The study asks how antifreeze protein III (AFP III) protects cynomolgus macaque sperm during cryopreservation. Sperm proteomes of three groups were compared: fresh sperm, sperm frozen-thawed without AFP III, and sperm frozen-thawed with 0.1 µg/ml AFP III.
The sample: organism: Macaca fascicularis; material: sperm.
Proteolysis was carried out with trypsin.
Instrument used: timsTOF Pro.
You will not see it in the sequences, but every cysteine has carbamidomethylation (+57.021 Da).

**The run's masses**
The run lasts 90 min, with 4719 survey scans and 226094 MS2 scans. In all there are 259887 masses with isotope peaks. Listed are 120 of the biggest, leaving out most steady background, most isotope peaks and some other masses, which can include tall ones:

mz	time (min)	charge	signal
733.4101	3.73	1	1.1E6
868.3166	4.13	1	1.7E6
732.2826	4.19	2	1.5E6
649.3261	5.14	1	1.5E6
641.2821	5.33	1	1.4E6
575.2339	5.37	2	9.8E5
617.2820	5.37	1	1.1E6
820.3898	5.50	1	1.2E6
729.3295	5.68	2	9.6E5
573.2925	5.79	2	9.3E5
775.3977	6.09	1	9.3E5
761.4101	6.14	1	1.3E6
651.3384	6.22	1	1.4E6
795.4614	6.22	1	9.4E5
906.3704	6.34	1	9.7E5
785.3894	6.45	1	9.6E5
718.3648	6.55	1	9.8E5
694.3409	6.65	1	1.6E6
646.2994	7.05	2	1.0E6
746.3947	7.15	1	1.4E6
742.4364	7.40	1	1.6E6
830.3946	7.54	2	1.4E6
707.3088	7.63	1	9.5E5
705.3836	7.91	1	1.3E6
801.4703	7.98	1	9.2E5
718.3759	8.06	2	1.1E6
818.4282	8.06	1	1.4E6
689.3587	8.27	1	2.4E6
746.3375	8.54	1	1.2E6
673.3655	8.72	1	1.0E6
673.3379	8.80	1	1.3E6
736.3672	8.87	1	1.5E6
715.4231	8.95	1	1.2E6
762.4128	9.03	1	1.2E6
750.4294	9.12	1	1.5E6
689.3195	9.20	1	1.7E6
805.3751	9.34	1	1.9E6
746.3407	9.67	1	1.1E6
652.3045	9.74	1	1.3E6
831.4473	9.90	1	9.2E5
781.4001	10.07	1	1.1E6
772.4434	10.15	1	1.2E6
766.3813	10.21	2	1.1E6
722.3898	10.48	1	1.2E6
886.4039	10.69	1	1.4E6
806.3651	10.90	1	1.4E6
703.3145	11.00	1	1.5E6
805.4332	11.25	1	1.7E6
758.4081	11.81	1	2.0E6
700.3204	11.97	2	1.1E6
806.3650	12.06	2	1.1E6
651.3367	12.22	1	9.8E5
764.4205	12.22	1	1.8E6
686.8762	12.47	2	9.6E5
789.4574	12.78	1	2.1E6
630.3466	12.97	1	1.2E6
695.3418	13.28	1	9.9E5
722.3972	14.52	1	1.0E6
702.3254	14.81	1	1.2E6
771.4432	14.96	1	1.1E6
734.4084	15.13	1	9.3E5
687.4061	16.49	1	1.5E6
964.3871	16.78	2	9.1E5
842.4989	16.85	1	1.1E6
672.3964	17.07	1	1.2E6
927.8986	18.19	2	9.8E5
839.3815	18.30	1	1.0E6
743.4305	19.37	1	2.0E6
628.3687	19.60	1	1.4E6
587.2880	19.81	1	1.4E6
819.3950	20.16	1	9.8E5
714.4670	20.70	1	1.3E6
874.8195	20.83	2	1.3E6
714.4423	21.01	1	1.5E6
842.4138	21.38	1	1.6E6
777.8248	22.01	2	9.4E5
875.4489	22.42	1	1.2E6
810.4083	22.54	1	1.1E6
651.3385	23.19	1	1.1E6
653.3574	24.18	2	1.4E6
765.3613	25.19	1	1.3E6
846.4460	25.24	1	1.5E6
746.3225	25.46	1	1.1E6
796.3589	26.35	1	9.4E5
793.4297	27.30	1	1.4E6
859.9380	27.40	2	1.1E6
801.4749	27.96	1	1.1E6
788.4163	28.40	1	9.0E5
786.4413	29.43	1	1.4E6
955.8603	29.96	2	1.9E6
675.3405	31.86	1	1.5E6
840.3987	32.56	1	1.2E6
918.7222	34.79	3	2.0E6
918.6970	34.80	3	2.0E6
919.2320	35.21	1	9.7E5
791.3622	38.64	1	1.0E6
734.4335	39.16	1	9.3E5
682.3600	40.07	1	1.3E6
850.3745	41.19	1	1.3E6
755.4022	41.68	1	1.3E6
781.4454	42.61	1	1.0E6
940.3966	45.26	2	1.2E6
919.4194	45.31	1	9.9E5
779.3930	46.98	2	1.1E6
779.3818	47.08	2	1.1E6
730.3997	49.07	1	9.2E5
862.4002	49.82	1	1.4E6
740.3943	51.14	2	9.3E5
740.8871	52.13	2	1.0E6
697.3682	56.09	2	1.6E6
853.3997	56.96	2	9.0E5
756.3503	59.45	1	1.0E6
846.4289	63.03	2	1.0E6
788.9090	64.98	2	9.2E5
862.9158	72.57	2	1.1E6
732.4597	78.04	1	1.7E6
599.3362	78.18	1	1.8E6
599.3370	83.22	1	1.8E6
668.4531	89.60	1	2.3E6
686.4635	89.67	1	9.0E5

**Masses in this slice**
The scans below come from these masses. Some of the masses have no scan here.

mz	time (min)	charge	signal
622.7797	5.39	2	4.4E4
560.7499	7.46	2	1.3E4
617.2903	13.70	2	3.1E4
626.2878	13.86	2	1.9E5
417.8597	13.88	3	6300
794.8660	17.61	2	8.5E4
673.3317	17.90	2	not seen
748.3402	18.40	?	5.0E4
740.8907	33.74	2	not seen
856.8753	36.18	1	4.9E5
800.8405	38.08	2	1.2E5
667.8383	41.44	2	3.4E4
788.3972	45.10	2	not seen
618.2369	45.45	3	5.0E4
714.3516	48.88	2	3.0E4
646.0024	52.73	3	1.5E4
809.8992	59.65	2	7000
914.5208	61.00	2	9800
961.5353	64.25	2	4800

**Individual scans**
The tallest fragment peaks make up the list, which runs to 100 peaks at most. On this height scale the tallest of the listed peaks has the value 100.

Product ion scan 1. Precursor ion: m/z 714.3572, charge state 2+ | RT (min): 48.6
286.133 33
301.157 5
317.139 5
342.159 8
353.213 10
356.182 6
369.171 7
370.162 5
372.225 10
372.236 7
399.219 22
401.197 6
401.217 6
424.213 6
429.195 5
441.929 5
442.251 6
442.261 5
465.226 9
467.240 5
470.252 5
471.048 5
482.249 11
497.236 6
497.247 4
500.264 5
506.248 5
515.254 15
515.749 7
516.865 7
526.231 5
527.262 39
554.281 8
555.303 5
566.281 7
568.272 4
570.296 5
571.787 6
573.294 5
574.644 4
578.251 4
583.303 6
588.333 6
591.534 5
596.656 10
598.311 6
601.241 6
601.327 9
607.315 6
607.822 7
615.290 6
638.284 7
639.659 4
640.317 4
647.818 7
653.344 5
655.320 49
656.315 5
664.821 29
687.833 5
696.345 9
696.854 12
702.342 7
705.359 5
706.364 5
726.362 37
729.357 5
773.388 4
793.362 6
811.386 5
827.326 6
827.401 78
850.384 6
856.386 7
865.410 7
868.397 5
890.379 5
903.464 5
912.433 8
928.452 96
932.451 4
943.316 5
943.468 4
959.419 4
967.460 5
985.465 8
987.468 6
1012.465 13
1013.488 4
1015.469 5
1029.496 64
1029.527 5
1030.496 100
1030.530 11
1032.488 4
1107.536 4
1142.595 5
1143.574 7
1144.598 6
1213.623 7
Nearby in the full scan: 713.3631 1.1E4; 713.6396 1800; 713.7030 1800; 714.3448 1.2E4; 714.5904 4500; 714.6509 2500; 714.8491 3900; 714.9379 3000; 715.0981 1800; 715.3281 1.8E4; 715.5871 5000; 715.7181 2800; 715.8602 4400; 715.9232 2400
Annotated peaks: y4 (527.262); y5 +Q (655.320); y6 +A (726.362); y7 +T (827.401); y8 +T (928.452); y9 +T (1029.496); y9^2 (515.254); y10 +I (1142.595); y10^2 (571.787); y11 +A (1213.623); y11^2 (607.315); y12^2 +D (664.821); b3 +VDA (286.133); b4 +I (399.219); b5 +T (500.264); b6 +T (601.327); b8 +TA (773.388); y5-17 (638.284); y9-17 (1012.465); y9-18^2 (506.248); y11-18^2 (598.311); y12-17^2 (656.315); b5-18 (482.249); b6-18 (583.303); b11-18 (1107.536); b11-18^2 (554.281); p-18^2 (705.359); int(DAIT) (401.197); y11^2 M+1 (607.822)
Top hit: VDAITTTAQSHQR (0.99)

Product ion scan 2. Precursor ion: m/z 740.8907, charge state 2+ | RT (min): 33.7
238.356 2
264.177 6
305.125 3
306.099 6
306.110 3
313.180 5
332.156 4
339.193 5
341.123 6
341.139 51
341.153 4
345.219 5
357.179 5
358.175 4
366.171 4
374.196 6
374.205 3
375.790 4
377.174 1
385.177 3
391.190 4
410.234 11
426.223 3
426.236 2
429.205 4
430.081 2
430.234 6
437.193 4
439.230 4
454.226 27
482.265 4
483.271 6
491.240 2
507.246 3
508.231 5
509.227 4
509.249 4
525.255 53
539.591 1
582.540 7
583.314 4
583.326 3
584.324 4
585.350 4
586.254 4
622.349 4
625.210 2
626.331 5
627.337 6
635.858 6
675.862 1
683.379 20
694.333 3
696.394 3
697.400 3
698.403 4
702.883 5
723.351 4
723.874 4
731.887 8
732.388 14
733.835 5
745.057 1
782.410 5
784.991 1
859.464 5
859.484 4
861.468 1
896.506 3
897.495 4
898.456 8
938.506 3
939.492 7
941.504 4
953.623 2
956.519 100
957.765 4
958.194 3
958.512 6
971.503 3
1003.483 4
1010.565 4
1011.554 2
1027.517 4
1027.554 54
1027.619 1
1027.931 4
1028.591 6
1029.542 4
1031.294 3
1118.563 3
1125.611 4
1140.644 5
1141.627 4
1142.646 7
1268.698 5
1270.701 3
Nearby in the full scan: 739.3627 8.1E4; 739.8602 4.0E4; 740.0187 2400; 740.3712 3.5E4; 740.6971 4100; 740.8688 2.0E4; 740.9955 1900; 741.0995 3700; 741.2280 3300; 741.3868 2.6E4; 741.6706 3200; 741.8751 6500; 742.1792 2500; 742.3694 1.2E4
Annotated peaks: y3 +GIR (345.219); y5 +TH (583.326); y7 +YL (859.484); y7^2 (430.234); y8 +P (956.519); y9 +A (1027.554); y10 +I (1140.644); y11 +Q (1268.698); y12^2 +P (683.379); b3 +DPQ (341.139); b4 +I (454.226); b5 +A (525.255); b8 +PYL (898.456); y8-18 (938.506); y8-17 (939.492); y11-17^2 (626.331); b4-17 (437.193); b5-18 (507.246); b5-17 (508.231); b10-18 (1118.563); p-18^2 (731.887); p-17^2 (732.388); int(APY) (332.156); int(PYL) (374.205); int(PQIA) (410.234)
Top hit: DPQIAPYLTHGIR (0.99)

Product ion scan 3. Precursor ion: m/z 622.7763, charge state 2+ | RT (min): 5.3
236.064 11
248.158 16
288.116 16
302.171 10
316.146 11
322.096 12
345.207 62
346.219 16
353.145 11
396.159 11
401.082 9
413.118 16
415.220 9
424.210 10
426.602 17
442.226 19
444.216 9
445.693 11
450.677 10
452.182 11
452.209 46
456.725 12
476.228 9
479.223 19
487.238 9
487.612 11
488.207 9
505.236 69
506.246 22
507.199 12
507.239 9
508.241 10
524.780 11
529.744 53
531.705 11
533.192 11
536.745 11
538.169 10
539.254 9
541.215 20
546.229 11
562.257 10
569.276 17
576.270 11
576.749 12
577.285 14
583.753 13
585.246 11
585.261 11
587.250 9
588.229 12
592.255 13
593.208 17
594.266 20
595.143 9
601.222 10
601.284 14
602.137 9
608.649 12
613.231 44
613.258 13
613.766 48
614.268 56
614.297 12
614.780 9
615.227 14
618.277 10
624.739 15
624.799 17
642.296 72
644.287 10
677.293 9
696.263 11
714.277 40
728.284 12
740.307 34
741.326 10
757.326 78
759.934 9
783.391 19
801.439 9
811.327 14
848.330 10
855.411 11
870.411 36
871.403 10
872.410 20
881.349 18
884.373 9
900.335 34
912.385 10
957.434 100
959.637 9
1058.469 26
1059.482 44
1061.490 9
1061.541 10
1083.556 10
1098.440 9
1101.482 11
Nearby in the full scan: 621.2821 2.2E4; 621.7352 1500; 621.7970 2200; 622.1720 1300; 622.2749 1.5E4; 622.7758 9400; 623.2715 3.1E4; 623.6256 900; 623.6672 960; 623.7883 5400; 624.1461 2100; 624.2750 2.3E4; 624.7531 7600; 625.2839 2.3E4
Annotated peaks: y2 +TK (248.158); y3 +P (345.207); y4 +C (505.236); y5 +H (642.296); y6 +D (757.326); y7 +L (870.411); y8 +S (957.434); y8^2 (479.223); y9 +T (1058.469); y9^2 (529.744); y10^2 +E (594.266); b3 +GET (288.116); b7 (740.307); b8 +C (900.335); b8^2 (450.677); b10 +PT (1098.440); y4-18 (487.238); y4-17 (488.207); y10-18^2 (585.261); b6-18 (585.246); p-18^2 (613.766); p-17^2 (614.268); int(SLD) (316.146); int(DHC) (413.118)
Top hit: GETSLDHCPTK (0.99)

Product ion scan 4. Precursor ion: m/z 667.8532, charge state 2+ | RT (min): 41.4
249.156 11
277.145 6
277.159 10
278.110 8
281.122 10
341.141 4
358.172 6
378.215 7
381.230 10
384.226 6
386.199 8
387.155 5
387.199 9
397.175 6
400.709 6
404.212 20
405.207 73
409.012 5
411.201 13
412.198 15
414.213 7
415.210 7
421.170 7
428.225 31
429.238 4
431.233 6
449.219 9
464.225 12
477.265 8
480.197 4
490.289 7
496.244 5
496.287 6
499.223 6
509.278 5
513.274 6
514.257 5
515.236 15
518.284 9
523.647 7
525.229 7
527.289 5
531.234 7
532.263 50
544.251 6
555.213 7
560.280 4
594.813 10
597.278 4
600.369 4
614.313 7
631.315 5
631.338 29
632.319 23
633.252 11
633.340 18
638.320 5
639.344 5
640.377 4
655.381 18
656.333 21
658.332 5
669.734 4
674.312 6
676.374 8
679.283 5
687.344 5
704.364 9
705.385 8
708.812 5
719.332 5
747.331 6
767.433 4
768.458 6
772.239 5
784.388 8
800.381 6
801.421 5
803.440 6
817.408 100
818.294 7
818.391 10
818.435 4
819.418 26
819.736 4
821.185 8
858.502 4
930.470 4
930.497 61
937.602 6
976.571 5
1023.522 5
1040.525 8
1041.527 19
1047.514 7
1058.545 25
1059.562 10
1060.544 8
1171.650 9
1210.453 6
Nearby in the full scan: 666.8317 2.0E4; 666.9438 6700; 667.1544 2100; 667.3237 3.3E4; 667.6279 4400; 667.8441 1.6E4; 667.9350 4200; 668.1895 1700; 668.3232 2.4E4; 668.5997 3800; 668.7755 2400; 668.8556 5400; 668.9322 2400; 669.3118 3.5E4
Annotated peaks: y3 +EQK (404.212); y4 +Q (532.263); y5 +V (631.338); y6 +W (817.408); y7 +L (930.497); y8 +Q (1058.545); y9 +L (1171.650); b2 +YL (277.159); b3 +Q (405.207); b4 +L (518.284); b5 +W (704.364); b6 +V (803.440); b8 +QE (1060.544); y3-18 (386.199); y4-18 (514.257); y4-17 (515.236); y5-17 (614.313); y6-17 (800.381); y8-18 (1040.525); y8-17 (1041.527); b3-18 (387.199); b5-17 (687.344); a2 (249.156); a5 (676.374); int(WVQ) (414.213); int(QLW) (428.225)
Top hit: YLQLWVQEQK (0.99)

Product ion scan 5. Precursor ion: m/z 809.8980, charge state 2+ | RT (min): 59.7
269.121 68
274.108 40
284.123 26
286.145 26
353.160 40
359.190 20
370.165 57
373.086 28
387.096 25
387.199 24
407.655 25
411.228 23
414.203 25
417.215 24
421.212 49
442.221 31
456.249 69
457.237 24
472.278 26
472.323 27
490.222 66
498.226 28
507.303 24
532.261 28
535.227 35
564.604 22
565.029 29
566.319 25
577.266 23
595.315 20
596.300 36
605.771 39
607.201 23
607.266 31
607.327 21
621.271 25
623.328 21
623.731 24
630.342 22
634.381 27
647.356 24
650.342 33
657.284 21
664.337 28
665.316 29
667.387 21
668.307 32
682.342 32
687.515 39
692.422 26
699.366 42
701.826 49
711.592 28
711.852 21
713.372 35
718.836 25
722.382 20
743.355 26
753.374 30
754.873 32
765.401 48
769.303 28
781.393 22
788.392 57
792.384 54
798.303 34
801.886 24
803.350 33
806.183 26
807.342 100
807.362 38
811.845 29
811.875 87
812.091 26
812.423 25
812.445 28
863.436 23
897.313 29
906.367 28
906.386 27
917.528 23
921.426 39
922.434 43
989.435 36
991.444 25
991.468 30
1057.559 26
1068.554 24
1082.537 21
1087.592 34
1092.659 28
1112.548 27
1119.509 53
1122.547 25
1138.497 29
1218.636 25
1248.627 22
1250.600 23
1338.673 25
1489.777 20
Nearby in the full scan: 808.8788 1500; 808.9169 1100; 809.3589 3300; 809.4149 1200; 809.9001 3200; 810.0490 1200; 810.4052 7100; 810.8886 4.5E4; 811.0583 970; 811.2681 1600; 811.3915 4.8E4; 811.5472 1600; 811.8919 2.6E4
Annotated peaks: y3 +DPK (359.190); y4 +M (490.222); y5 +M (621.271); y6 +W (807.362); y8 +AI (991.468); y9 +Q (1119.509); b2 +K(+43.01)N (286.145); b3 +T (387.199); b6 +LQA (699.366); b7 +I (812.445); b2-17 (269.121); b3-17 (370.165); b6-17 (682.342); b9-17 (1112.548)
Top hit: K(+43.01)NTLQAIWMMDPK (0.35); alternatively other (0.65)

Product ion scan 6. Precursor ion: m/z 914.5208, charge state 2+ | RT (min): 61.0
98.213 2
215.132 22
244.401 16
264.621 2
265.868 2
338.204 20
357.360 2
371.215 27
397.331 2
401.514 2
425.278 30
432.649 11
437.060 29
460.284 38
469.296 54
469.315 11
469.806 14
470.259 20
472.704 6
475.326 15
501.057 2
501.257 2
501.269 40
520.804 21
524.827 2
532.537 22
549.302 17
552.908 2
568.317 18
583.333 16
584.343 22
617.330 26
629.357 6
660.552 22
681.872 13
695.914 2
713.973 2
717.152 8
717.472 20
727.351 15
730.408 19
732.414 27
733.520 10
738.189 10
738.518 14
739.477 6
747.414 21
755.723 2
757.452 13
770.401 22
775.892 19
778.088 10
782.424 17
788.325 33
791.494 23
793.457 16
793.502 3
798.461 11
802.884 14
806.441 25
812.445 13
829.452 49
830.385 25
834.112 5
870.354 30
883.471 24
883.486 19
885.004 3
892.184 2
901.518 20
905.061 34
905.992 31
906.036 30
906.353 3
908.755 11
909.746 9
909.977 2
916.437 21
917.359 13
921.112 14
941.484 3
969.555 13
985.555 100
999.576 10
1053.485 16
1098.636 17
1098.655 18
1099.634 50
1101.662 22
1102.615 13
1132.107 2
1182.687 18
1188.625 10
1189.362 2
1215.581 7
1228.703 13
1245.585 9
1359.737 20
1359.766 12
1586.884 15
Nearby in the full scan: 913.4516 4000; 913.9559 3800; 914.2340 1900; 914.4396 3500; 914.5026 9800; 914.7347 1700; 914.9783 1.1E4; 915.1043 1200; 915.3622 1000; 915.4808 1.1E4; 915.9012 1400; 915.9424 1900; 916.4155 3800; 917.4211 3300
Annotated peaks: y4 (501.269); y5 +K (629.357); y9 (985.555); y10 +I (1098.655); y12 +NF (1359.766); y14^2 +LL (793.457); b4 (469.296); b5 +N (583.333); b6 +F (730.408); b9 +IGV (999.576); y7-17 (812.445); y11-17 (1228.703); b3-18 (338.204); b8-17 (883.486); b11-17 (1182.687); p-17^2 (906.036)
Top hit: EILLNFIGVTVKPEQK (0.98)

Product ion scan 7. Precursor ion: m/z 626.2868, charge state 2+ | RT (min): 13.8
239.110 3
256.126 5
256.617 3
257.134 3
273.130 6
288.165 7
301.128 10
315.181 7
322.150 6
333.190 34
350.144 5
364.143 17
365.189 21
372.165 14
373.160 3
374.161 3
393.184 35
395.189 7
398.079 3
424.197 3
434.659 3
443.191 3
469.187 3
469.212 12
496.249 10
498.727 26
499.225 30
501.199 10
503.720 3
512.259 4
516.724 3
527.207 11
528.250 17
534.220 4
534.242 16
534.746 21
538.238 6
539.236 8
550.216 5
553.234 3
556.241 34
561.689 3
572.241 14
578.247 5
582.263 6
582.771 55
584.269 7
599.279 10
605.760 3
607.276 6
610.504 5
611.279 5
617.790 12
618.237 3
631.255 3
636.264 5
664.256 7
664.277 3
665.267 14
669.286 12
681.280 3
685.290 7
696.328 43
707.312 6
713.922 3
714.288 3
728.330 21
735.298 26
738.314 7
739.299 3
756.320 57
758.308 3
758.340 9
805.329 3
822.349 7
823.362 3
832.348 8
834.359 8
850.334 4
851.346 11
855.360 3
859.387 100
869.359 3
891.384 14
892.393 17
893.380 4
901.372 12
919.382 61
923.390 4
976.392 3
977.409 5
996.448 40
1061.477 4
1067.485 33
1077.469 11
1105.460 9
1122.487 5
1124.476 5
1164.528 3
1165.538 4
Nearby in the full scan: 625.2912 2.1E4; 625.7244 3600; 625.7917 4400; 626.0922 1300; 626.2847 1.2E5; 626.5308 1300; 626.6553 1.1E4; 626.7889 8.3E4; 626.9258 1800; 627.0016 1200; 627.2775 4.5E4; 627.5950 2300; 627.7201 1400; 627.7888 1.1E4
Annotated peaks: y2 +WK (333.190); y3 +Y (496.249); y5 +AE (696.328); y6 +Y (859.387); y7 +H (996.448); y7^2 (498.727); y8 +A (1067.485); y8^2 (534.242); y9 +P (1164.528); y9^2 (582.771); b3 +SPA (256.126); b4 +H (393.184); b5 +Y (556.241); b7 +AE (756.320); b8 +Y (919.382); b9 +W (1105.460); b9^2 (553.234); y4-18 (607.276); b5-18 (538.238); b7-18 (738.314); b8-18 (901.372); a4 (365.189); a5 (528.250); a7 (728.330); a8 (891.384); a9 (1077.469); int(HY-28) (273.130); int(HY) (301.128); int(YW-28) (322.150); int(YW) (350.144); int(AHY) (372.165); int(PAHY) (469.212); int(YAEY) (527.207); int(PAHYAE) (669.286); y7^2 M+1 (499.225); y8^2 M+1 (534.746)
Top hit: SPAHYAEYWK (0.99)

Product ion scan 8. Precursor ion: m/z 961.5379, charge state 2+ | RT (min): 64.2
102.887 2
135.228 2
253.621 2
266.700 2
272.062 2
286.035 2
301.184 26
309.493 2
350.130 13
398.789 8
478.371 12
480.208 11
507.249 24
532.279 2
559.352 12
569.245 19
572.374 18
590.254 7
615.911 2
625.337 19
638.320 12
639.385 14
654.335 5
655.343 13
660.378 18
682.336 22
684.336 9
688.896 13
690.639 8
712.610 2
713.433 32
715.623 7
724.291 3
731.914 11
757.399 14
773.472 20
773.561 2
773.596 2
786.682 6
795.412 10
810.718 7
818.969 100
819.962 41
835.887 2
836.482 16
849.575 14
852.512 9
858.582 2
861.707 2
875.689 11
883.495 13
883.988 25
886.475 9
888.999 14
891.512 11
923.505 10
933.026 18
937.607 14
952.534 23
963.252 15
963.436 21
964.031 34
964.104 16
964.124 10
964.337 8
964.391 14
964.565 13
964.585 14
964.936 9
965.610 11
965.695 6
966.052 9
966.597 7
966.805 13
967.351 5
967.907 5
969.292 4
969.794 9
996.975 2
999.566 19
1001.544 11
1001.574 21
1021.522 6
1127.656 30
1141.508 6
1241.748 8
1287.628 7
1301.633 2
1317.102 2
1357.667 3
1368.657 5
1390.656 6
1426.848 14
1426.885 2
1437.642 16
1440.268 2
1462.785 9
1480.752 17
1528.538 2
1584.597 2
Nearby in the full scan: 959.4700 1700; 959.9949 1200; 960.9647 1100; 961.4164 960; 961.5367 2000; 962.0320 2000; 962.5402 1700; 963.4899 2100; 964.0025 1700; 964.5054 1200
Annotated peaks: y6 (660.378); y7 +L (773.472); y9 +PE (999.566); y10 +K (1127.656); y15^2 (818.969); y16^2 +E (883.495); y17^2 +V (933.026); b6 (569.245); b7 +I (682.336); b8 +L (795.412); b9 +K (923.505); b14 (1462.785); b14^2 (731.914); b5-18 (480.208); a7 (654.335); p-18^2 (952.534)
Top hit: GVEPDAILKPELLSAIEK (0.99)

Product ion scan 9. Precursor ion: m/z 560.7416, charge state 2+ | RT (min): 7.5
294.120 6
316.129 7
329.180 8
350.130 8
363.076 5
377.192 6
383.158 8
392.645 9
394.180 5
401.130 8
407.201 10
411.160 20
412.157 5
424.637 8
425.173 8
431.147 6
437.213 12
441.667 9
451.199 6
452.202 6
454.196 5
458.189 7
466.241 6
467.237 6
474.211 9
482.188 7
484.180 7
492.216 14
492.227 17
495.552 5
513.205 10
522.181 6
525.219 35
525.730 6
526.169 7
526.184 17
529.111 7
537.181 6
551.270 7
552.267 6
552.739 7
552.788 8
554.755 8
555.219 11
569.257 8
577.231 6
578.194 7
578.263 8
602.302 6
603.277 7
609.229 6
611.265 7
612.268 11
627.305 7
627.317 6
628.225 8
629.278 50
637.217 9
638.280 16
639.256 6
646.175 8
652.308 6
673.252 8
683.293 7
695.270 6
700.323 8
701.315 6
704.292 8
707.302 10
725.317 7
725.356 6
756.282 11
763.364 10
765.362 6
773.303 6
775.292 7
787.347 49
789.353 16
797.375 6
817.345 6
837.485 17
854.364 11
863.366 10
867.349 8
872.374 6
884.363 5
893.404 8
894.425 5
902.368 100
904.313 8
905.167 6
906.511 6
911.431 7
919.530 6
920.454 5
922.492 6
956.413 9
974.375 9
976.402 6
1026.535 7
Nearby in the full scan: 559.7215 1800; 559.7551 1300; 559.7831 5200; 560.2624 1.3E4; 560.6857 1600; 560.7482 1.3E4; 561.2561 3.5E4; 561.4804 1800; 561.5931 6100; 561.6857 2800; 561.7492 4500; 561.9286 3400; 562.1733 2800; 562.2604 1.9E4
Annotated peaks: y4 (492.227); y6 +AH (700.323); y7 +S (787.347); y7^2 (394.180); y8 +D (902.368); y9^2 +F (525.219); b5 (492.216); b6 +H (629.278); b9 +DTE (974.375); y4-18 (474.211); y5-17 (612.268); y6-17 (683.293); y8-18 (884.363); b3-18 (316.129); b6-18 (611.265); int(FDS) (350.130); int(DSAH) (411.160); int(AHDT) (425.173)
Top hit: AFDSAHDTEK (0.99)

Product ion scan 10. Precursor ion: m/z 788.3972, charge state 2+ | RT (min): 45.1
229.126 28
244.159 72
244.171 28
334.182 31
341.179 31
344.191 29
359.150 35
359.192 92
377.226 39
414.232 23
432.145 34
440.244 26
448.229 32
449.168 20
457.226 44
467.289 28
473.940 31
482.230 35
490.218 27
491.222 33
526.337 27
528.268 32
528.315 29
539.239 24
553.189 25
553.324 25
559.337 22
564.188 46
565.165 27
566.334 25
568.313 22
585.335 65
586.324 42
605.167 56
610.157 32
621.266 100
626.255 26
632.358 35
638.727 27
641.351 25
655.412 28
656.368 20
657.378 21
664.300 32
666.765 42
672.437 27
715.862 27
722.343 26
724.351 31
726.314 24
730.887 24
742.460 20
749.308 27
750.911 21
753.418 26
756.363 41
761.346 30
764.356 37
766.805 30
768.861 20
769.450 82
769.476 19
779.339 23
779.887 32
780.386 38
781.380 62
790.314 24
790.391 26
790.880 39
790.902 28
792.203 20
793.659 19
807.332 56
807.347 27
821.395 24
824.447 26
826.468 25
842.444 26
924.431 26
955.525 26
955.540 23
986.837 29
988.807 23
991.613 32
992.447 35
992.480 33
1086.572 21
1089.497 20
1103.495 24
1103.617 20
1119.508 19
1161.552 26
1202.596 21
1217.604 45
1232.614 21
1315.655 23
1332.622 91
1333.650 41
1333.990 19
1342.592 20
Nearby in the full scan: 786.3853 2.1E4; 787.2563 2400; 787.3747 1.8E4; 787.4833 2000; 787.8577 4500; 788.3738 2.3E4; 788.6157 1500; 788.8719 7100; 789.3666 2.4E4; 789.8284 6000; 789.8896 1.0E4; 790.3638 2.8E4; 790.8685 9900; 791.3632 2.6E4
Annotated peaks: y3 +DPK (359.192); y5 +MM (621.266); y6 +W (807.347); y9 +QAI (1119.508); y10 +L (1232.614); y11 +T (1333.650); y12^2 +N (724.351); b3 +KNT (344.191); b5 +LQ (585.335); b6 +A (656.368); b7 +I (769.450); b8 +W (955.540); b9 +M (1086.572); b10 +M (1217.604); b11 +D (1332.622); y3-18 (341.179); y6-17 (790.314); y11-18 (1315.655); b4-17 (440.244); b5-17 (568.313); p-17^2 (779.887); int(TLQA) (414.232); int(WMM) (449.168); int(WMMD) (564.188); p-17^2 M+1 (780.386)
Top hit: KNTLQAIWMMDPK (0.99)

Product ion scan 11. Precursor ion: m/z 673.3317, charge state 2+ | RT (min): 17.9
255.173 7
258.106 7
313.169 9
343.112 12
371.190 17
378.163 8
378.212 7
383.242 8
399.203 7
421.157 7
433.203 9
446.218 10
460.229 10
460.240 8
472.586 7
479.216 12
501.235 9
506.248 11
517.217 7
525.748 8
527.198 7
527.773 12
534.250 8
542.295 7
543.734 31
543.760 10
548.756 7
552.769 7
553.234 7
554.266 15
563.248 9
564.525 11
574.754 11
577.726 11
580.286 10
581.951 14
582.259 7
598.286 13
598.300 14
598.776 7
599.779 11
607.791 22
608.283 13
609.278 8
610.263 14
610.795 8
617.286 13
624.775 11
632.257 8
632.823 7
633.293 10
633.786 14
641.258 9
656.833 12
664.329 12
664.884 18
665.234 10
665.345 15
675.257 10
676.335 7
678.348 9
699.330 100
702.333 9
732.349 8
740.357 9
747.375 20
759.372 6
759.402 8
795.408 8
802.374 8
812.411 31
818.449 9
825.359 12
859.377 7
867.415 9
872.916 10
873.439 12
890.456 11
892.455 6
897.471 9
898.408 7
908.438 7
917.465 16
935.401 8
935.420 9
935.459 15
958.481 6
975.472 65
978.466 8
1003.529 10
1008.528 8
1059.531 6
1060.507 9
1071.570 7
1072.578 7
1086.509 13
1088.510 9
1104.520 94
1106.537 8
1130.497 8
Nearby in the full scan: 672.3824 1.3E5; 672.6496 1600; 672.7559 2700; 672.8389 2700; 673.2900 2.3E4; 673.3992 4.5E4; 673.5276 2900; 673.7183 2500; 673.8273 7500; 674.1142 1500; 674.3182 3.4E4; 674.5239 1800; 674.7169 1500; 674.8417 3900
Annotated peaks: y5 (598.300); y6 +T (699.330); y7 +I (812.411); y8 +Y (975.472); y9 +E (1104.520); y9^2 (552.769); b3 +LQE (371.190); b4 +Y (534.250); y5-18 (580.286); y7-17 (795.408); y8-17 (958.481); y9-18 (1086.509); y9-18^2 (543.760); y10-18^2 (607.791); y10-17^2 (608.283); b4-17 (517.217); p-18^2 (664.329)
Top hit: LQEYITQEGHK (0.99)

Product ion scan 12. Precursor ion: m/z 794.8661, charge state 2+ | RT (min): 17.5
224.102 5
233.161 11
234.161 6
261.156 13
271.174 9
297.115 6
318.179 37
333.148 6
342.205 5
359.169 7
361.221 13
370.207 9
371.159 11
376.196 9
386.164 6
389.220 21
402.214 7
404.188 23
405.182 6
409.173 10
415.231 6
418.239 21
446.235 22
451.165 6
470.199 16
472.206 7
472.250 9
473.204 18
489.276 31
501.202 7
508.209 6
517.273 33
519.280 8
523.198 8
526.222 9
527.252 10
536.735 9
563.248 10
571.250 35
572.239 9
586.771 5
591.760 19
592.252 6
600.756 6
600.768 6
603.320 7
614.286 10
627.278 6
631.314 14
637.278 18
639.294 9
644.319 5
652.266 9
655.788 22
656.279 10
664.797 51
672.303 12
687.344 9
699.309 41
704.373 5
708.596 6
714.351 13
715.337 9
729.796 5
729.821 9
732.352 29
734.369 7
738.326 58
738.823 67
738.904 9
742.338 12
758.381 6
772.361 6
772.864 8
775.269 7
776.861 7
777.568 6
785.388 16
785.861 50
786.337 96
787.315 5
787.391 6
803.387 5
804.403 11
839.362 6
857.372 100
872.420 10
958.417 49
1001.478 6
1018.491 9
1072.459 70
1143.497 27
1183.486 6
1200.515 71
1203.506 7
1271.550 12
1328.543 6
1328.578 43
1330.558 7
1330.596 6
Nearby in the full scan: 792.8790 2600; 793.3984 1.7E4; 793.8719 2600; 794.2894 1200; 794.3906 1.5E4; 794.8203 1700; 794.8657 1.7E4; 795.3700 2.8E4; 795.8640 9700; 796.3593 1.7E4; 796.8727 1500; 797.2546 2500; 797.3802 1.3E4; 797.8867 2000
Annotated peaks: y3 +CYK (470.199); y4 +T (571.250); y5 +Q (699.309); y6 +S (786.337); y7 +A (857.372); y8 +T (958.417); y9 +N (1072.459); y9^2 (536.735); y10 +A (1143.497); y11 +G (1200.515); y11^2 (600.768); y12 +A (1271.550); y13 +G (1328.578); y13^2 (664.797); y14^2 +F (738.326); b2 +IF (261.156); b3 +G (318.179); b4 +A (389.220); b5 +G (446.235); b6 +A (517.273); b7 +N (631.314); b8 +T (732.352); b9 +A (803.387); b11 +SQ (1018.491); y7-18 (839.362); y10-18^2 (563.248); y11-17 (1183.486); y11-18^2 (591.760); y11-17^2 (592.252); y12-18^2 (627.278); y13-18^2 (655.788); y13-17^2 (656.279); y14-17^2 (729.821); b7-17 (614.286); b8-18 (714.351); b8-17 (715.337); b9-18 (785.388); b10-18 (872.420); a2 (233.161); a4 (361.221); a5 (418.239); a6 (489.276); a7 (603.320); p-18^2 (785.861); y14^2 M+1 (738.823)
Top hit: IFGAGANTASQTCYK (0.99)

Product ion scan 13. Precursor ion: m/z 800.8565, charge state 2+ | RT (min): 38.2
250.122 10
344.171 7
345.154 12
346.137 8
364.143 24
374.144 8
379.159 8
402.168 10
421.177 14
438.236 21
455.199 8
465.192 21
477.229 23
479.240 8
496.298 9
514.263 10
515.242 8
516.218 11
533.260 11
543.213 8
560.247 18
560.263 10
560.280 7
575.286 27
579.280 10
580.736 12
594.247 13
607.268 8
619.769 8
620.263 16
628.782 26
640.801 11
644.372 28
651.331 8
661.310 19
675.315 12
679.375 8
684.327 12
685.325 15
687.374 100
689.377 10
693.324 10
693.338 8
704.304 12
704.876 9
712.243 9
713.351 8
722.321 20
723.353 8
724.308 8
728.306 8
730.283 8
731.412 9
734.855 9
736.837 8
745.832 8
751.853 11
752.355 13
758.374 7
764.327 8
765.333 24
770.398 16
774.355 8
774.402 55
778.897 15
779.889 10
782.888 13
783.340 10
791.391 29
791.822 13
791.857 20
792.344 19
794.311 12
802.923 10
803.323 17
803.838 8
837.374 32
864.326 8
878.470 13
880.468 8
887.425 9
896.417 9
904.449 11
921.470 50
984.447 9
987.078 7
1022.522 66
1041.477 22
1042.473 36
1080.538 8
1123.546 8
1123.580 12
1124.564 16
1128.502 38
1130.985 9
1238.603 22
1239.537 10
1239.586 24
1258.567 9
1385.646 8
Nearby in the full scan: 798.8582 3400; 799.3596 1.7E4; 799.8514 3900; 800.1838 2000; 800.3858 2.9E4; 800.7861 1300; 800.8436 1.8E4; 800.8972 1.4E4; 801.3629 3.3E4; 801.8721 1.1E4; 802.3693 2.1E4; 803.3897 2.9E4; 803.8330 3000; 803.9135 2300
Annotated peaks: y4 (438.236); y5 +H (575.286); y7 +FD (837.374); y8 +F (984.447); y9 +G (1041.477); y10 +S (1128.502); y11^2 +Q (628.782); b3 +GTW (345.154); b5 +QS (560.247); b7 +GF (764.327); y11-17 (1239.537); y11-18^2 (619.769); y11-17^2 (620.263); b4-18 (455.199); b5-17 (543.213); p-18^2 (791.857); p-17^2 (792.344)
Top hit: GTWQSGFFDHGSFK (0.99)

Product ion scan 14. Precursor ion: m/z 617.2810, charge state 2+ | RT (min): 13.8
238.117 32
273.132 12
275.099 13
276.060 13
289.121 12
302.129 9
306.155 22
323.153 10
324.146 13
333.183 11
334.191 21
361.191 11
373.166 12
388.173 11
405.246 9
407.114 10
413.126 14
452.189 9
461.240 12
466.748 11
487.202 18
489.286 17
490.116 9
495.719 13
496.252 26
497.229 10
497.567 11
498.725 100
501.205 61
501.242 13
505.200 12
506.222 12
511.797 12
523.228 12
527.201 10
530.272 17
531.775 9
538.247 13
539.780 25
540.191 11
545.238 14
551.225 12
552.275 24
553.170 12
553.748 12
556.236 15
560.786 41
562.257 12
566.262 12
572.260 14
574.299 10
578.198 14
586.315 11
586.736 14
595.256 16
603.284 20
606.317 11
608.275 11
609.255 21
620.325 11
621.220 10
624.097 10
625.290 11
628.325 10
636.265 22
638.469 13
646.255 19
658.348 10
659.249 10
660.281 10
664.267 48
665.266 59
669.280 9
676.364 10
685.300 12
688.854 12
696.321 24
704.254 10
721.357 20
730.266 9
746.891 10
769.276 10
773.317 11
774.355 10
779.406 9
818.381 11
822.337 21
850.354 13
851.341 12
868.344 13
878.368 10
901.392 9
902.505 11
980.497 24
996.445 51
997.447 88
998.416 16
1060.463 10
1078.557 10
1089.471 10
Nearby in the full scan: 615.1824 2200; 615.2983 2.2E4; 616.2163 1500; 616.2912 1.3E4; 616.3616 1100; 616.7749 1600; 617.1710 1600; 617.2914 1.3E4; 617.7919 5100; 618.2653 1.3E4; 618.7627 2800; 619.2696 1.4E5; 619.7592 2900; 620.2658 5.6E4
Relative to scan 7, the neutral mass is about 18.01 Da lighter. Shared peaks include scan 7's y2, y3, y5, y7 and y7^2. Shifted by that mass: that scan's b3 to 238.117, b8 to 901.392.
Annotated peaks: y2 +WK (333.183); y3 +Y (496.252); y4 +E (625.290); y5 +A (696.321); y7 +HY (996.445); y7^2 (498.725); b3 +S(-18.01)PA (238.117); b5 +HY (538.247); b8 +AEY (901.392); p-18^2 (608.275)
Top hit: S(-18.01)PAHYAEYWK (0.85); alternatively other (0.15)

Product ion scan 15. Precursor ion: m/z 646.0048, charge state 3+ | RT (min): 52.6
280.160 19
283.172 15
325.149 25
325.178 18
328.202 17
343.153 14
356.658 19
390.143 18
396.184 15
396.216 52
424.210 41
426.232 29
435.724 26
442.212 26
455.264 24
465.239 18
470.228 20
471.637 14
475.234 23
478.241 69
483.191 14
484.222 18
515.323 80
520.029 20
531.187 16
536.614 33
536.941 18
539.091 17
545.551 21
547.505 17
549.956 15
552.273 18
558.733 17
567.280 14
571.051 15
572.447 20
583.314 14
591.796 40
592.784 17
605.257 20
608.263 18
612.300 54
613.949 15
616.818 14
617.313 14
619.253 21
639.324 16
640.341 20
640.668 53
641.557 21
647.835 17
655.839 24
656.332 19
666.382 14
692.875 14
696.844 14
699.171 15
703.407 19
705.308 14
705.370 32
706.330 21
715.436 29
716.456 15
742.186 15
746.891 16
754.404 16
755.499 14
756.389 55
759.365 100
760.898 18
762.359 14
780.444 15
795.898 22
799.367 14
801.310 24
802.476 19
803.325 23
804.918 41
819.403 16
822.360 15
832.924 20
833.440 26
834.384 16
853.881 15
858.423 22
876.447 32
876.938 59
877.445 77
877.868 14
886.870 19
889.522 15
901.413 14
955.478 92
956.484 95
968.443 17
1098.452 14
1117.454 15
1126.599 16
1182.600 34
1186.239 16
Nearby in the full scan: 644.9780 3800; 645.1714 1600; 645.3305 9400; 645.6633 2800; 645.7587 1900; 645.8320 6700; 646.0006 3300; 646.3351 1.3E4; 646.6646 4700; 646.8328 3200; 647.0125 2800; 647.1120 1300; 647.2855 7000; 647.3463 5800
Annotated peaks: y3 +WNR (475.234); y4 +H (612.300); y5 +F (759.365); y6 +V (858.423); y7 +P (955.478); y7^2 (478.241); y10 +GGL (1182.600); y10^2 (591.796); y11^2 +Q (655.839); y12^2 +V (705.370); y15^2 +GPT (832.924); y16^2 +S (876.447); b5 (426.232); b8 +TVQ (754.404); y12-17^2 (696.844); y13-18^2 (746.891); y14-17^2 (795.898); p-17^3 (640.341); y7 M+1 (956.484)
Top hit: AISGPTVQGGLPVFHWNR (0.99)

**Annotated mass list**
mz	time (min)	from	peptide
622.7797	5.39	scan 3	GETSLDHCPTK
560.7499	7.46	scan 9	AFDSAHDTEK
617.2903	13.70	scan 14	S(-18.01)PAHYAEYWK
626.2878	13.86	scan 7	SPAHYAEYWK
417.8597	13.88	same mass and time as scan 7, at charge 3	SPAHYAEYWK
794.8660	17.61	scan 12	IFGAGANTASQTCYK
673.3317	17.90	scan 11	LQEYITQEGHK
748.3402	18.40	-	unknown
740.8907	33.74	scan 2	DPQIAPYLTHGIR
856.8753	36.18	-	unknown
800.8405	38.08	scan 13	GTWQSGFFDHGSFK
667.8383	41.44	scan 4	YLQLWVQEQK
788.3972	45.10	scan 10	KNTLQAIWMMDPK
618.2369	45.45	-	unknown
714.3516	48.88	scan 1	VDAITTTAQSHQR
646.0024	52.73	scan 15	AISGPTVQGGLPVFHWNR
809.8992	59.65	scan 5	K(+43.01)NTLQAIWMMDPK (only a guess)
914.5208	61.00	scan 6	EILLNFIGVTVKPEQK
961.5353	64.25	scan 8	GVEPDAILKPELLSAIEK